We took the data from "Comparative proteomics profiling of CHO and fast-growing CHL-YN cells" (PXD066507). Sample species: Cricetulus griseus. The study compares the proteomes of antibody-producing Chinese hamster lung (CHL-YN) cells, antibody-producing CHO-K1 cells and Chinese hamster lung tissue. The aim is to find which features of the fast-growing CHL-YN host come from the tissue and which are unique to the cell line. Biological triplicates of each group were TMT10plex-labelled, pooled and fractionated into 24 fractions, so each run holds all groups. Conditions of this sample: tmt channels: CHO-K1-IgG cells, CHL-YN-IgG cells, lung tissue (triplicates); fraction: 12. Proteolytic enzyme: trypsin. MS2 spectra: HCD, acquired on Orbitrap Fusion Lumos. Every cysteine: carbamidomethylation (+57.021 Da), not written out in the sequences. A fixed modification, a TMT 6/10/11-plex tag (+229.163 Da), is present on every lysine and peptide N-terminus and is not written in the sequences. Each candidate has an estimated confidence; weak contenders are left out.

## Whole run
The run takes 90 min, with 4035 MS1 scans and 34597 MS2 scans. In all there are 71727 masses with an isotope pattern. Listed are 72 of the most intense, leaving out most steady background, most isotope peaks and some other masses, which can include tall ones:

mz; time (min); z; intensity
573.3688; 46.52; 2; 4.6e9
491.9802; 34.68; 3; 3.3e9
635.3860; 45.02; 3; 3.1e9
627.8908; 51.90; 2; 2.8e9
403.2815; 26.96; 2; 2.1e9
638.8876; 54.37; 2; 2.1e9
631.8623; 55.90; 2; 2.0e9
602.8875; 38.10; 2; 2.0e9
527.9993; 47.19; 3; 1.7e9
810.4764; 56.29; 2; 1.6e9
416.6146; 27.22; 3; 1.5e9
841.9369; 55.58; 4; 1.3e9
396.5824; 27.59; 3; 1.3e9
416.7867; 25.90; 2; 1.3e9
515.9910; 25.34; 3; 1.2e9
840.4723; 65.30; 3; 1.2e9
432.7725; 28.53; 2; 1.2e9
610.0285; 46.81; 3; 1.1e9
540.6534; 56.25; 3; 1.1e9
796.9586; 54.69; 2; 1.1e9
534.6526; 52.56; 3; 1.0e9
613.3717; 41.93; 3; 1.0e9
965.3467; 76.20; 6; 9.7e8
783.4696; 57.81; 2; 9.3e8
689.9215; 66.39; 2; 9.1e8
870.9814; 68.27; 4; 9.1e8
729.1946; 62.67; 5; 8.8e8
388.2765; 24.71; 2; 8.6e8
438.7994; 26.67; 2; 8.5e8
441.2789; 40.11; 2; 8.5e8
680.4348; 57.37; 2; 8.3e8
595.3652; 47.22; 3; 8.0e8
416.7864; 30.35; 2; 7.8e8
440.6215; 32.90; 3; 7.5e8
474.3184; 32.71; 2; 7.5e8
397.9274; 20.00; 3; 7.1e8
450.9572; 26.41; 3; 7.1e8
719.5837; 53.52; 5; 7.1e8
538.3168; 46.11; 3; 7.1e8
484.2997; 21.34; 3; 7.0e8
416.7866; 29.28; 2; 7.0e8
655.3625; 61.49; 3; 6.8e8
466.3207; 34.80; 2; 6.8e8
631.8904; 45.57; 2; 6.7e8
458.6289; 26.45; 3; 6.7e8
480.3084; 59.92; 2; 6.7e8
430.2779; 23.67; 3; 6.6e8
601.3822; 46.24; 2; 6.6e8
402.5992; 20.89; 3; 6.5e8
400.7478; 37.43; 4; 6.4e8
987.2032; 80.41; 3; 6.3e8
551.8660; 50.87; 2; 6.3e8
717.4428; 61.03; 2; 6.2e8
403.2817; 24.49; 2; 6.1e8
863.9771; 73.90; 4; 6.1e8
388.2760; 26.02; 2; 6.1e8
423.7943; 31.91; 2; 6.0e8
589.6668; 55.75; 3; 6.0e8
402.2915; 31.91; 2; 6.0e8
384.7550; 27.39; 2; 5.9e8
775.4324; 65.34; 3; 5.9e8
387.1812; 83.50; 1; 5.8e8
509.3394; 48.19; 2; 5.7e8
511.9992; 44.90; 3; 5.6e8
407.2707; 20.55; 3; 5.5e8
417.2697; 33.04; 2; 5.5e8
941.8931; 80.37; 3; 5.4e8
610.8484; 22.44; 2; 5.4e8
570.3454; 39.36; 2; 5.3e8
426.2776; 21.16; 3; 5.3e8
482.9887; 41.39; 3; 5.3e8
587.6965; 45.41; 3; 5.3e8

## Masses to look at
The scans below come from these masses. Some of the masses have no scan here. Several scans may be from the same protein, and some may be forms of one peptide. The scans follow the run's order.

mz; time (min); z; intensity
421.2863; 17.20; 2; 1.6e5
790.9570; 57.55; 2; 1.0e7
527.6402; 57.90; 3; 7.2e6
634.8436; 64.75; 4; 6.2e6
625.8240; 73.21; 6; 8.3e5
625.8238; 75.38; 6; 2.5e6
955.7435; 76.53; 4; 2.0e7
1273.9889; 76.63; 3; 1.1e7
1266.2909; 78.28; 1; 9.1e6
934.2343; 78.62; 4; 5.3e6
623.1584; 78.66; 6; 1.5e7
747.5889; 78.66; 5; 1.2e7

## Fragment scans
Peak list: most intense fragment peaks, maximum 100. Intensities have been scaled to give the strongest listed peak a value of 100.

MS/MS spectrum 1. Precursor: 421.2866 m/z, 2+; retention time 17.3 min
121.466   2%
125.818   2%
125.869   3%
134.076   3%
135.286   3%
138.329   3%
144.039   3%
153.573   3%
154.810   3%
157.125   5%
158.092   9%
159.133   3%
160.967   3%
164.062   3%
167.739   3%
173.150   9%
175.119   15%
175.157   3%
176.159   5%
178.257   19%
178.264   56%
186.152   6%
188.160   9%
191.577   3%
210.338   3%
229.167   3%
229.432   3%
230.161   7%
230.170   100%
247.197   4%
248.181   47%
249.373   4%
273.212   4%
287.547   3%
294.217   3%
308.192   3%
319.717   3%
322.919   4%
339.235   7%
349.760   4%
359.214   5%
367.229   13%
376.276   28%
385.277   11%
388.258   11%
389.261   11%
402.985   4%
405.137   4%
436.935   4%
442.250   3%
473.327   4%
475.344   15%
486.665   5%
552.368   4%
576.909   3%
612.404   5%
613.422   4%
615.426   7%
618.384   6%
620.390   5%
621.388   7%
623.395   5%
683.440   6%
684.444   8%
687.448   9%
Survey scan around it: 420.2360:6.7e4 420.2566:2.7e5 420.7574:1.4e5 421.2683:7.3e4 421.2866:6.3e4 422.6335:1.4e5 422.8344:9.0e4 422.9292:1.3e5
Best candidate: not identified

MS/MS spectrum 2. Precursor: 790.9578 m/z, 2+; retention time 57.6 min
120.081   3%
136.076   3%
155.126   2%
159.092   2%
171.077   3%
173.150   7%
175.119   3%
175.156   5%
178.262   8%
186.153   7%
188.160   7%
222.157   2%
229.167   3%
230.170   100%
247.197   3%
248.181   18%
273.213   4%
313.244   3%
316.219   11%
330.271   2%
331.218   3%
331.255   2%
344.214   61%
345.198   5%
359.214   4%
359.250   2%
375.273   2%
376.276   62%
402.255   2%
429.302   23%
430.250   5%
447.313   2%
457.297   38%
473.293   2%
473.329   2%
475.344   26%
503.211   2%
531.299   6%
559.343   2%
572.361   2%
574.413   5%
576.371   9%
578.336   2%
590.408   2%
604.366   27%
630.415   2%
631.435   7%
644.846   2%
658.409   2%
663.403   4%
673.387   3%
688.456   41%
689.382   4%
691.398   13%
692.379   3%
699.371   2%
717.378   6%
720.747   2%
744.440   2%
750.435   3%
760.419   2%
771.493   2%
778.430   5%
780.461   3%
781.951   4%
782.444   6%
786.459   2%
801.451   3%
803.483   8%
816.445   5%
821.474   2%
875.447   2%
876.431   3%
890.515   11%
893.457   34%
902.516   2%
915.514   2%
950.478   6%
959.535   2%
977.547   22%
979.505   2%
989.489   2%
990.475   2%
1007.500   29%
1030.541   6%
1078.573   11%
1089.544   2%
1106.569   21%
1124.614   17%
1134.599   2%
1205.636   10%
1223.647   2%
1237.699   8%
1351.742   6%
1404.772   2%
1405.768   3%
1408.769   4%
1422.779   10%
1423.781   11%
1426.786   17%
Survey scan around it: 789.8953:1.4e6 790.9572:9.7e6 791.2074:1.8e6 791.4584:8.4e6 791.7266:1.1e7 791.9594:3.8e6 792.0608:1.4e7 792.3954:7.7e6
Best candidate: NLFSSN(deam)GGVVK [near certain, 99%]
Peak identities:
y1 +K	376.276
y2 +V	475.344
y3 +V	574.413
y4 +G	631.435
y5 +G	688.456
y6 +N(deam)	803.483
y7 +S	890.515
y8 +S	977.547
y9 +F	1124.614
y10 +L	1237.699
b1 +N	344.214
b2 +L	457.297
b3 +F	604.366
b4 +S	691.398
b5 +S	778.430
b6 +N(deam)	893.457
b7 +G	950.478
b8 +G	1007.500
b9 +V	1106.569
b10 +V	1205.636
y1-NH3	359.250
y6-NH3	786.459
y8-H2O	959.535
b4-H2O	673.387
b5-H2O	760.419
b6-H2O	875.447
b6-NH3	876.431
b8-H2O	989.489
b8-NH3	990.475
b9-NH3	1089.544
a1	316.219
a2	429.302
a3	576.371
a4	663.403
a5	750.435
a8	979.505
a9	1078.573
p-H2O++	781.951
p-NH3++	782.444
F immonium	120.081
intact tag	230.170

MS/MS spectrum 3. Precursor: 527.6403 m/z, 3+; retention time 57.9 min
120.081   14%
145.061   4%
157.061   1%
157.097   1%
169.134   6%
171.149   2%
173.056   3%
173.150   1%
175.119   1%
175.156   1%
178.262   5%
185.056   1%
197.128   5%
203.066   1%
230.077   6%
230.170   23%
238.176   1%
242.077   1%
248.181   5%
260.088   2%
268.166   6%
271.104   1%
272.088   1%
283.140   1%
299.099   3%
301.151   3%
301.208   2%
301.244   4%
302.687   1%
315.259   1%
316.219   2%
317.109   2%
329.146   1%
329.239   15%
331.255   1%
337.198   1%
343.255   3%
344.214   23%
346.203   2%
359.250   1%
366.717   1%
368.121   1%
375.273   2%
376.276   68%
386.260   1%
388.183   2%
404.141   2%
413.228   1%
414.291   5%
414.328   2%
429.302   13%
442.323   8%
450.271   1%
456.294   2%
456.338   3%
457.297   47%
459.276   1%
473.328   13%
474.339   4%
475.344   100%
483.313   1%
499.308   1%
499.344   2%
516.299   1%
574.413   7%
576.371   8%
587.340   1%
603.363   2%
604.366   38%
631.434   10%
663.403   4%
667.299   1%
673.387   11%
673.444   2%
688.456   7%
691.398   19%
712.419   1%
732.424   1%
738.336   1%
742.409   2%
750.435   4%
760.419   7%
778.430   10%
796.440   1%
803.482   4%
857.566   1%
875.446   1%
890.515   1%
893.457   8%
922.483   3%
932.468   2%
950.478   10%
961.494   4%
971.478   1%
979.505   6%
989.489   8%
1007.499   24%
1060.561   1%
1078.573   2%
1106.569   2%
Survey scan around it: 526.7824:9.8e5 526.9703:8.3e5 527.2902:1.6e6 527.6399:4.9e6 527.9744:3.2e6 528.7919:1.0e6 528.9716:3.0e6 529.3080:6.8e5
Same neutral mass as scan 2, at another charge and at about the same time. The peaks in common include scan 2's b9, y1, y2, y3, y4, y5, y6 and y7.
Best candidate: NLFSSN(deam)GGVVK [near certain, 99%]
Peak identities:
y1 +K	376.276
y2 +V	475.344
y2++	238.176
y3 +V	574.413
y4 +G	631.434
y4++	316.219
y5 +G	688.456
y6 +N(deam)	803.482
y7 +S	890.515
b1 +N	344.214
b2 +L	457.297
b3 +F	604.366
b4 +S	691.398
b5 +S	778.430
b6 +N(deam)	893.457
b7 +G	950.478
b8 +G	1007.499
b9 +V	1106.569
y1-NH3	359.250
b3-NH3	587.340
b4-H2O	673.387
b5-H2O	760.419
b6-H2O	875.446
b7-H2O	932.468
b8-H2O	989.489
a2	429.302
a3	576.371
a4	663.403
a5	750.435
a7	922.483
a8	979.505
a9	1078.573
internal N(deam)G-CO	145.061
internal GV	157.097
internal N(deam)G	173.056
internal SN(deam)-H2O	185.056
internal SN(deam)	203.066
internal N(deam)GG	230.077
internal SN(deam)G-H2O	242.077
internal SN(deam)G	260.088
internal SN(deam)GG	317.109
internal N(deam)GGV	329.146
F immonium	120.081
intact tag	230.170

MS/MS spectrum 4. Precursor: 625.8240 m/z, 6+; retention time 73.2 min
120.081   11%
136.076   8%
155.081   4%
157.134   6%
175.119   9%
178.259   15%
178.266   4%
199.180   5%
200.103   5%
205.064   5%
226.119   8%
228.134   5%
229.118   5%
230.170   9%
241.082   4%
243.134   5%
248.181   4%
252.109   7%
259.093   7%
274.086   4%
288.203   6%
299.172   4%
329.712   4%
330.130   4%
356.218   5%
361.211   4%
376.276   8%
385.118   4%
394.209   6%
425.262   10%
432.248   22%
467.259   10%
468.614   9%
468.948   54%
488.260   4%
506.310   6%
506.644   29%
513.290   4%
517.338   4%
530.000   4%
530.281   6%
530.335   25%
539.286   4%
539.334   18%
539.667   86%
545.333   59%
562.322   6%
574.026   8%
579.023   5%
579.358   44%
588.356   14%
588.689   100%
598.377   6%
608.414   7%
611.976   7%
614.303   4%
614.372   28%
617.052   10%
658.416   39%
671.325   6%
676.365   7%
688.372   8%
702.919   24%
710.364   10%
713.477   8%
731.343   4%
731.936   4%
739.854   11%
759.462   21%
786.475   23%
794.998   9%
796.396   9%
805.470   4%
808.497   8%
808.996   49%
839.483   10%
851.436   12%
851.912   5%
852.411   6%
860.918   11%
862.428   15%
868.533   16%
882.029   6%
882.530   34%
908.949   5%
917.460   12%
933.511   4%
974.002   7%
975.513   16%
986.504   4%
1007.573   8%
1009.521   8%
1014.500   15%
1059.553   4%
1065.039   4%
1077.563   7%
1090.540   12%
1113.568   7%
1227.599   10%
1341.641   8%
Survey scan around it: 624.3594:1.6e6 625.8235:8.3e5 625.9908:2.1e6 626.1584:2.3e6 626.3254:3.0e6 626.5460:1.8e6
Best candidate: MALIQM(ox)GSVEEAVQALIELHNHDLGENHHLR [near certain, 99%]
Peak identities:
y1 +R	175.119
y2 +L	288.203
y3 +H	425.262
y4 +H	562.322
y5 +N	676.365
y7 +GE	862.428
y8 +L	975.513
y8++	488.260
y9 +D	1090.540
y10 +H	1227.599
y10++	614.303
y11 +N	1341.641
y11++	671.325
y12++ +H	739.854
y13++ +L	796.396
y14++ +E	860.918
y15++ +I	917.460
y15+++	611.976
y16++ +L	974.002
y17++ +A	1009.521
b1 +M	361.211
b2 +A	432.248
b3 +L	545.333
b4 +I	658.416
b5 +Q	786.475
b6 +M(ox)	933.511
b8 +GS	1077.563
y12-NH3++	731.343
y14-H2O++	851.912
y14-NH3++	852.411
y15-NH3++	908.949
y18-NH3++	1065.039
b8-H2O	1059.553
a3	517.338
internal AVQ	299.172
internal EEA	330.130
internal LIE	356.218
intact tag	230.170

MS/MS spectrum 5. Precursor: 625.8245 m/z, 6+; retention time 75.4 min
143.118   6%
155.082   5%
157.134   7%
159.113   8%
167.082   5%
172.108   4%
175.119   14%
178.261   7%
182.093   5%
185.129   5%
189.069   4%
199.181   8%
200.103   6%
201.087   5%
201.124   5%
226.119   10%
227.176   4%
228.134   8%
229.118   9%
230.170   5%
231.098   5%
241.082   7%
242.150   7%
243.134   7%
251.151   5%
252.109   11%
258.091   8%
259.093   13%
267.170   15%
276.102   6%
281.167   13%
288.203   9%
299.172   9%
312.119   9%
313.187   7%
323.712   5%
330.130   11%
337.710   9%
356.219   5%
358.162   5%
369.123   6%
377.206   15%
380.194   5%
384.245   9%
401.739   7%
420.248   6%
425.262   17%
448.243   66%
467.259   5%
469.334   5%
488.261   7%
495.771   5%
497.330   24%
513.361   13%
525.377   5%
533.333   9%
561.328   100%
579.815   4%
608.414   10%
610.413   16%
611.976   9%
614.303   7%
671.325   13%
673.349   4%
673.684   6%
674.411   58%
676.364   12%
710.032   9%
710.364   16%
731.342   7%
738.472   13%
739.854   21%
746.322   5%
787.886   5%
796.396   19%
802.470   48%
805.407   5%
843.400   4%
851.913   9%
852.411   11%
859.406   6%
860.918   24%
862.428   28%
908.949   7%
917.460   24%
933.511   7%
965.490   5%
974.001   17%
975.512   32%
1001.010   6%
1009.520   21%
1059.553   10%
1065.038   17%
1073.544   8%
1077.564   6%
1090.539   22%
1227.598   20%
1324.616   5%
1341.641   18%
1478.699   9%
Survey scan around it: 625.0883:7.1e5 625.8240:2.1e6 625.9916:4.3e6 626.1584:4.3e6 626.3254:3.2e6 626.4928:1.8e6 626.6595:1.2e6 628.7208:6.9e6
The same precursor as scan 4, but 2 min later. A modification may sit on another residue here, which would move the fragments between the two sites. Shared peaks include that scan's y11++, y12++, y13++, y14++, y15++, y15+++, y16++ and y17++.
Best candidate: M(ox)ALIQMGSVEEAVQALIELHNHDLGENHHLR [near certain, 99%]
Peak identities:
y1 +R	175.119
y2 +L	288.203
y3 +H	425.262
y5 +NH	676.364
y6 +E	805.407
y7 +G	862.428
y8 +L	975.512
y8++	488.261
y9 +D	1090.539
y10 +H	1227.598
y10++	614.303
y11 +N	1341.641
y11++	671.325
y12 +H	1478.699
y12++	739.854
y13++ +L	796.396
y14++ +E	860.918
y15++ +I	917.460
y15+++	611.976
y16++ +L	974.001
y17++ +A	1009.520
y17+++	673.349
y18++ +Q	1073.544
b1 +M(ox)	377.206
b2 +A	448.243
b3 +L	561.328
b4 +I	674.411
b5 +Q	802.470
b6 +M	933.511
b8 +GS	1077.564
y11-NH3	1324.616
y12-NH3++	731.342
y13-NH3++	787.886
y14-H2O++	851.913
y14-NH3++	852.411
y15-NH3++	908.949
y16-NH3++	965.490
y17-NH3++	1001.010
y18-NH3++	1065.038
b2-CH4SO	384.245
b3-CH4SO	497.330
b4-CH4SO	610.413
b5-CH4SO	738.472
b8-H2O	1059.553
a2	420.248
a3	533.333
internal AL-CO	157.134
internal QA-CO	172.108
internal AL	185.129
internal MG	189.069
internal LI-CO	199.181
internal QA	200.103
internal EA	201.087
internal VE-CO	201.124
internal LI	227.176
internal VQ	228.134
internal VE	229.118
internal EE-CO	231.098
internal EE-H2O	241.082
internal IQ	242.150
internal IE	243.134
internal LH	251.151
internal HN	252.109
internal MGS-H2O	258.091
internal EE	259.093
internal MGS	276.102
internal AVQ	299.172
internal EEA-H2O	312.119
internal QAL	313.187
internal EEA	330.130
internal LIE	356.219
internal VEE	358.162
internal ELH	380.194
intact tag	230.170
y17+++ 13C	673.684

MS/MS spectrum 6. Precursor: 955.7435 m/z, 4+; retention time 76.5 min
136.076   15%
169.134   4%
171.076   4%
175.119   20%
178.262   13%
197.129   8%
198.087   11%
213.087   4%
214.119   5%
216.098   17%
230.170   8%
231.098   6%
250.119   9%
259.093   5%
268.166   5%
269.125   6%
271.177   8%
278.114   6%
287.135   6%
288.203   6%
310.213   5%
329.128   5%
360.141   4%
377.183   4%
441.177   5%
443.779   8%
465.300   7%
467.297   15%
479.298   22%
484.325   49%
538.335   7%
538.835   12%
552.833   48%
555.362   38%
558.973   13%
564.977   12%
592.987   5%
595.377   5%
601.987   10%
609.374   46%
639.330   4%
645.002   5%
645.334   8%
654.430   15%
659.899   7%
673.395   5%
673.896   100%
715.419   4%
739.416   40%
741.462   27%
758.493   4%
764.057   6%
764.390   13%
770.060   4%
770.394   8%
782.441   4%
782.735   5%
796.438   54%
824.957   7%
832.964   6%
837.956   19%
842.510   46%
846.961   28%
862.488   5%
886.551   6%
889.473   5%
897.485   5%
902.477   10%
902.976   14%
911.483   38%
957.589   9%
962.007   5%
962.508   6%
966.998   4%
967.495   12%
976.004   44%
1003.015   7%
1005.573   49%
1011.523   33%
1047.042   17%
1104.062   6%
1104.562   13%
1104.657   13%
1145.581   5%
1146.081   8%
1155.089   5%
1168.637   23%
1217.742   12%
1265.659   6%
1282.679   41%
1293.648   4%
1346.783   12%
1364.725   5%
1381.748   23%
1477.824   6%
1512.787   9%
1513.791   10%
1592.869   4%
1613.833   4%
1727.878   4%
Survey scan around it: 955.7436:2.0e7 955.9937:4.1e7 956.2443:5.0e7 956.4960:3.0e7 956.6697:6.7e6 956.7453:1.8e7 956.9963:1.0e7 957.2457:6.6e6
Best candidate: GKNQAFIEMNTEEAANTMVNYYTSVAPVLR [near certain, 99%]
Peak identities:
y1 +R	175.119
y2 +L	288.203
y4 +PV	484.325
y5 +A	555.362
y6 +V	654.430
y7 +S	741.462
y8 +T	842.510
y9 +Y	1005.573
y10 +Y	1168.637
y11 +N	1282.679
y12 +V	1381.748
y13 +M	1512.787
y14 +T	1613.833
y15 +N	1727.878
b3 +GKN	758.493
b4 +Q	886.551
b4++	443.779
b5 +A	957.589
b5++	479.298
b6 +F	1104.657
b6++	552.833
b7 +I	1217.742
b7++	609.374
b8 +E	1346.783
b8++	673.896
b9 +M	1477.824
b9++	739.416
b10++ +N	796.438
b11++ +T	846.961
b12++ +E	911.483
b13++ +E	976.004
b14++ +A	1011.523
b15++ +A	1047.042
b16++ +N	1104.062
y2-NH3	271.177
y4-NH3	467.297
y5-NH3	538.335
y11-NH3	1265.659
y12-NH3	1364.725
b11-H2O++	837.956
b12-H2O++	902.477
b12-NH3++	902.976
b13-H2O++	966.998
b13-NH3++	967.495
b14-NH3++	1003.015
b17-H2O++	1145.581
b17-NH3++	1146.081
internal PV-CO	169.134
internal PV	197.129
internal NT-H2O	198.087
internal TE-H2O	213.087
internal VN	214.119
internal NT	216.098
internal TE	231.098
internal NY-CO	250.119
internal EE	259.093
internal VAP	268.166
internal ANT-H2O	269.125
internal NY	278.114
internal ANT	287.135
internal PVL	310.213
internal TEE	360.141
internal VNY	377.183
internal NYY	441.177
Y immonium	136.076
intact tag	230.170
b16++ 13C	1104.562
y13 13C	1513.791

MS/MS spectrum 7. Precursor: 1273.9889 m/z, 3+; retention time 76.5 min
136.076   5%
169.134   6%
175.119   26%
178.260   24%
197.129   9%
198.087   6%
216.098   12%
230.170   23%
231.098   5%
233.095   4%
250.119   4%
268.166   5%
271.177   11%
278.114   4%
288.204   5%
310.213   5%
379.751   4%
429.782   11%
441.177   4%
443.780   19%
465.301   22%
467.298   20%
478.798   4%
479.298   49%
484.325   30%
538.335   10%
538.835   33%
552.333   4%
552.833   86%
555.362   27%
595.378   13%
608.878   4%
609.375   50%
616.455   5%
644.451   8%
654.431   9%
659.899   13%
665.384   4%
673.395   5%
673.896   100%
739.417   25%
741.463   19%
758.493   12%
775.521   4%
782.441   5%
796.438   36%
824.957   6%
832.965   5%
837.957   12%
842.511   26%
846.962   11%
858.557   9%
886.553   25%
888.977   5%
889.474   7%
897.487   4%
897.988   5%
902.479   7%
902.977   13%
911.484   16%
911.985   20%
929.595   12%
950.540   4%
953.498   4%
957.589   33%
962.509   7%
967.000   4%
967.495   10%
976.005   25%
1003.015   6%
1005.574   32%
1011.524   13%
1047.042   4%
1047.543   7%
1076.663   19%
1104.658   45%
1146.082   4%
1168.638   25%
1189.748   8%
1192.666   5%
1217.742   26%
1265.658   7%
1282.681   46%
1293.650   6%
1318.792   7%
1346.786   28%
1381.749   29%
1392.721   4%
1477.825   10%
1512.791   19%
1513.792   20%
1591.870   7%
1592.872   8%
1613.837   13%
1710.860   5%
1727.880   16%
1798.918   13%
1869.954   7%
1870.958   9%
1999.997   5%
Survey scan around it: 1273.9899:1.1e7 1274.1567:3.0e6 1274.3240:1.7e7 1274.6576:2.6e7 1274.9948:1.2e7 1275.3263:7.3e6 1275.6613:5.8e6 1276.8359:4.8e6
Same neutral mass as scan 6, at another charge and at about the same time. Recurring here: that scan's y8, y9, y10, y11, y12, y13, y14 and y15.
Best candidate: GKNQAFIEMNTEEAANTMVNYYTSVAPVLR [near certain, 99%]
Peak identities:
y1 +R	175.119
y2 +L	288.204
y4 +PV	484.325
y5 +A	555.362
y6 +V	654.431
y7 +S	741.463
y8 +T	842.511
y9 +Y	1005.574
y10 +Y	1168.638
y11 +N	1282.681
y12 +V	1381.749
y13 +M	1512.791
y14 +T	1613.837
y15 +N	1727.880
y16 +A	1798.918
y17 +A	1869.954
b2 +GK	644.451
b3 +N	758.493
b3++	379.751
b4 +Q	886.553
b4++	443.780
b5 +A	957.589
b5++	479.298
b6 +F	1104.658
b6++	552.833
b7 +I	1217.742
b7++	609.375
b8 +E	1346.786
b8++	673.896
b9 +M	1477.825
b9++	739.417
b10 +N	1591.870
b10++	796.438
b11++ +T	846.962
b12++ +E	911.484
b13++ +E	976.005
b14++ +A	1011.524
b15++ +A	1047.042
y2-NH3	271.177
y4-NH3	467.298
y5-NH3	538.335
y11-NH3	1265.658
y15-NH3	1710.860
b8-NH3++	665.384
b11-H2O++	837.957
b12-H2O++	902.479
b12-NH3++	902.977
b13-H2O++	967.000
b13-NH3++	967.495
b14-NH3++	1003.015
b17-NH3++	1146.082
a2	616.455
a4	858.557
a5	929.595
a6	1076.663
a7	1189.748
a8	1318.792
internal PV-CO	169.134
internal PV	197.129
internal NT-H2O	198.087
internal NT	216.098
internal TE	231.098
internal TM	233.095
internal NY-CO	250.119
internal VAP	268.166
internal NY	278.114
internal PVL	310.213
internal NYY	441.177
Y immonium	136.076
intact tag	230.170
b12++ 13C	911.985
b15++ 13C	1047.543
y13 13C	1513.792
b10 13C	1592.872
y17 13C	1870.958

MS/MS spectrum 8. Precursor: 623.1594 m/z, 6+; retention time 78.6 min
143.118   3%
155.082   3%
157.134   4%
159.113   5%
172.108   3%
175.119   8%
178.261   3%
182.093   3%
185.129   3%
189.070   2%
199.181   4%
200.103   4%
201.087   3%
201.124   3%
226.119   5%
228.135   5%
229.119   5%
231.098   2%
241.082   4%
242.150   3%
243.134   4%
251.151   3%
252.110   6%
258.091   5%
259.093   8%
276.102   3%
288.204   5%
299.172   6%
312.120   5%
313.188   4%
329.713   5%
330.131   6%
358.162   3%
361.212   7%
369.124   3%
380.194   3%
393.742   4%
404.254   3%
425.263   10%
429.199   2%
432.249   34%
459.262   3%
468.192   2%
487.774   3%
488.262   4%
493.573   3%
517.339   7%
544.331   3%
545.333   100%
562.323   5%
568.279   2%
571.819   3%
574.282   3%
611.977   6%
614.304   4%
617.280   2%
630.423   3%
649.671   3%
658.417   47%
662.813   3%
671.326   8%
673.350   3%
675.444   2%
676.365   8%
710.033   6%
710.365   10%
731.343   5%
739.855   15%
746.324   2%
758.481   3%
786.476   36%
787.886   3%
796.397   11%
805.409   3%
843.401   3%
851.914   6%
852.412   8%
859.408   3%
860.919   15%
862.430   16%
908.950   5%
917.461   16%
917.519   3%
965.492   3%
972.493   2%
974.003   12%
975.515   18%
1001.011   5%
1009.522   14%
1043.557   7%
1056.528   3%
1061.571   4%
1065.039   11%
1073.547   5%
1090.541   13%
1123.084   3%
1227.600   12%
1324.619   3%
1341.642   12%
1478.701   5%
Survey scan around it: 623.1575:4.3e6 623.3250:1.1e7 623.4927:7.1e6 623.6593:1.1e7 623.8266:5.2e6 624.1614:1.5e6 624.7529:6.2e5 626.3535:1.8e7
Relative to scan 4, the neutral mass is about 15.99 Da lighter. Recurring here: that scan's y11++, y12++, y13++, y14++, y15++, y15+++, y16++ and y17++. Shifted by that mass: scan 4's b6 to 917.519, b8 to 1061.571.
Best candidate: MALIQMGSVEEAVQALIELHNHDLGENHHLR [near certain, 99%]
Peak identities:
y1 +R	175.119
y2 +L	288.204
y3 +H	425.263
y4 +H	562.323
y5 +N	676.365
y6 +E	805.409
y7 +G	862.430
y8 +L	975.515
y8++	488.262
y9 +D	1090.541
y10 +H	1227.600
y10++	614.304
y11 +N	1341.642
y11++	671.326
y12 +H	1478.701
y12++	739.855
y12+++	493.573
y13++ +L	796.397
y14++ +E	860.919
y14+++	574.282
y15++ +I	917.461
y15+++	611.977
y16++ +L	974.003
y16+++	649.671
y17++ +A	1009.522
y17+++	673.350
y18++ +Q	1073.547
y19++ +V	1123.084
b1 +M	361.212
b2 +A	432.249
b3 +L	545.333
b4 +I	658.417
b5 +Q	786.476
b6 +M	917.519
b8 +GS	1061.571
y11-NH3	1324.619
y11-NH3++	662.813
y12-NH3++	731.343
y13-NH3++	787.886
y14-H2O++	851.914
y14-NH3++	852.412
y15-NH3++	908.950
y16-NH3++	965.492
y17-NH3++	1001.011
y18-NH3++	1065.039
b8-H2O	1043.557
a2	404.254
a3	517.339
a4	630.423
a5	758.481
internal AL-CO	157.134
internal QA-CO	172.108
internal AL	185.129
internal MG	189.070
internal QA	200.103
internal EA	201.087
internal VE-CO	201.124
internal VQ	228.135
internal VE	229.119
internal EE-CO	231.098
internal EE-H2O	241.082
internal IQ	242.150
internal IE	243.134
internal LH	251.151
internal HN	252.110
internal MGS-H2O	258.091
internal EE	259.093
internal MGS	276.102
internal AVQ	299.172
internal EEA-H2O	312.120
internal QAL	313.188
internal EEA	330.131
internal VEE	358.162
internal ELH	380.194
internal VEEA	429.199

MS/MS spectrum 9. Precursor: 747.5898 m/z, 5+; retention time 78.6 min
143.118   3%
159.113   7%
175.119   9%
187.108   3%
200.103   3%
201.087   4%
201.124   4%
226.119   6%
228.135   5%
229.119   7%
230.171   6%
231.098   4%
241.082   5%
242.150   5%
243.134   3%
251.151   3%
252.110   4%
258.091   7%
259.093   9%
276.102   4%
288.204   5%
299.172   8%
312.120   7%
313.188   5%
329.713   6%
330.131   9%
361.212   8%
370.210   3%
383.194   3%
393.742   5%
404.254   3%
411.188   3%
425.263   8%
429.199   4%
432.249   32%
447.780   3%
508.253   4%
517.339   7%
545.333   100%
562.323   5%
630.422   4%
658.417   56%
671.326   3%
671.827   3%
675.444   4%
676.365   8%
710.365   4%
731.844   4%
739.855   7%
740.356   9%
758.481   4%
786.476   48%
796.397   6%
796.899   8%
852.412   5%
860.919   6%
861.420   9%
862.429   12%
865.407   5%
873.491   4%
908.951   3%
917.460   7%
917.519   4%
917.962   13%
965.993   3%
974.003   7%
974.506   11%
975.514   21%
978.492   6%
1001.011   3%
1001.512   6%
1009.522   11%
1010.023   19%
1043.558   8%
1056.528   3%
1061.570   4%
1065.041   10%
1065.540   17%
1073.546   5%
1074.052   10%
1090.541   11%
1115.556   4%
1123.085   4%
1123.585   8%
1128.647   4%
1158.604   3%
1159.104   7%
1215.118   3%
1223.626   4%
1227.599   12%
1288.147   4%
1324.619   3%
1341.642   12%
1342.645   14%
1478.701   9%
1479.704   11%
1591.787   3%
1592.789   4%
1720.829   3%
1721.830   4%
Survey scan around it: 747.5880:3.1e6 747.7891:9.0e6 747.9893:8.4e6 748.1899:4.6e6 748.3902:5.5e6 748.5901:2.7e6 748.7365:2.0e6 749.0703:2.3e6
The same neutral mass as scan 8, at another charge and at about the same time. Recurring here: scan 8's y12++, y13++, y14++, y15++, y16++, y17++, y18++ and y19++.
Best candidate: MALIQMGSVEEAVQALIELHNHDLGENHHLR [near certain, 99%]
Peak identities:
y1 +R	175.119
y2 +L	288.204
y3 +H	425.263
y4 +H	562.323
y5 +N	676.365
y7 +GE	862.429
y8 +L	975.514
y9 +D	1090.541
y10 +H	1227.599
y11 +N	1341.642
y11++	671.326
y12 +H	1478.701
y12++	739.855
y13 +L	1591.787
y13++	796.397
y14 +E	1720.829
y14++	860.919
y15++ +I	917.460
y16++ +L	974.003
y17++ +A	1009.522
y18++ +Q	1073.546
y19++ +V	1123.085
y20++ +A	1158.604
b1 +M	361.212
b2 +A	432.249
b3 +L	545.333
b4 +I	658.417
b5 +Q	786.476
b6 +M	917.519
b8 +GS	1061.570
y11-NH3	1324.619
y14-NH3++	852.412
y15-NH3++	908.951
y17-NH3++	1001.011
y18-NH3++	1065.041
b8-H2O	1043.558
a2	404.254
a3	517.339
a4	630.422
a5	758.481
internal SV-CO	159.113
internal SV	187.108
internal QA	200.103
internal EA	201.087
internal VE-CO	201.124
internal VQ	228.135
internal VE	229.119
internal EE-CO	231.098
internal EE-H2O	241.082
internal IQ	242.150
internal IE	243.134
internal LH	251.151
internal HN	252.110
internal MGS-H2O	258.091
internal EE	259.093
internal MGS	276.102
internal AVQ	299.172
internal EEA-H2O	312.120
internal QAL	313.188
internal EEA	330.131
internal AVQA	370.210
internal VEEA	429.199
intact tag	230.171
y11++ 13C	671.827
y12++ 13C	740.356
y13++ 13C	796.899
y14++ 13C	861.420
y15++ 13C	917.962
y16++ 13C	974.506
y17-NH3++ 13C	1001.512
y17++ 13C	1010.023
y18-NH3++ 13C	1065.540
y18++ 13C	1074.052
y19++ 13C	1123.585
y20++ 13C	1159.104
y11 13C	1342.645
y12 13C	1479.704
y13 13C	1592.789
y14 13C	1721.830

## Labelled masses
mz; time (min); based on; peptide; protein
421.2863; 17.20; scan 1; unassigned; -
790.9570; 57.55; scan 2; NLFSSN(deam)GGVVK; Polypyrimidine tract-binding protein 1 (A0A8C2LBW3)
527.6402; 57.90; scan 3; NLFSSN(deam)GGVVK; Polypyrimidine tract-binding protein 1 (A0A8C2LBW3)
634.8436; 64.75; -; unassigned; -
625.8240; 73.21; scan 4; MALIQM(ox)GSVEEAVQALIELHNHDLGENHHLR; Polypyrimidine tract-binding protein 1 (A0A8C2LBW3)
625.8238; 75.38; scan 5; M(ox)ALIQMGSVEEAVQALIELHNHDLGENHHLR; Polypyrimidine tract-binding protein 1 (A0A8C2LBW3)
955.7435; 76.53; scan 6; GKNQAFIEMNTEEAANTMVNYYTSVAPVLR; Polypyrimidine tract-binding protein 1 (A0A8C2LBW3)
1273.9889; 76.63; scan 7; GKNQAFIEMNTEEAANTMVNYYTSVAPVLR; Polypyrimidine tract-binding protein 1 (A0A8C2LBW3)
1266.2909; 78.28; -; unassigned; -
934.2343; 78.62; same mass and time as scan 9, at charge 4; MALIQMGSVEEAVQALIELHNHDLGENHHLR; Polypyrimidine tract-binding protein 1 (A0A8C2LBW3)
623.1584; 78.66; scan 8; MALIQMGSVEEAVQALIELHNHDLGENHHLR; Polypyrimidine tract-binding protein 1 (A0A8C2LBW3)
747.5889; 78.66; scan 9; MALIQMGSVEEAVQALIELHNHDLGENHHLR; Polypyrimidine tract-binding protein 1 (A0A8C2LBW3)

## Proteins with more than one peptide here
- Scans 2, 3, 4, 5, 6, 7, 8 and 9: 3 peptides of Polypyrimidine tract-binding protein 1 (LOC113838085, A0A8C2LBW3). These scans cover residues 92-121, 496-506 and 517-547 of its 555 residues.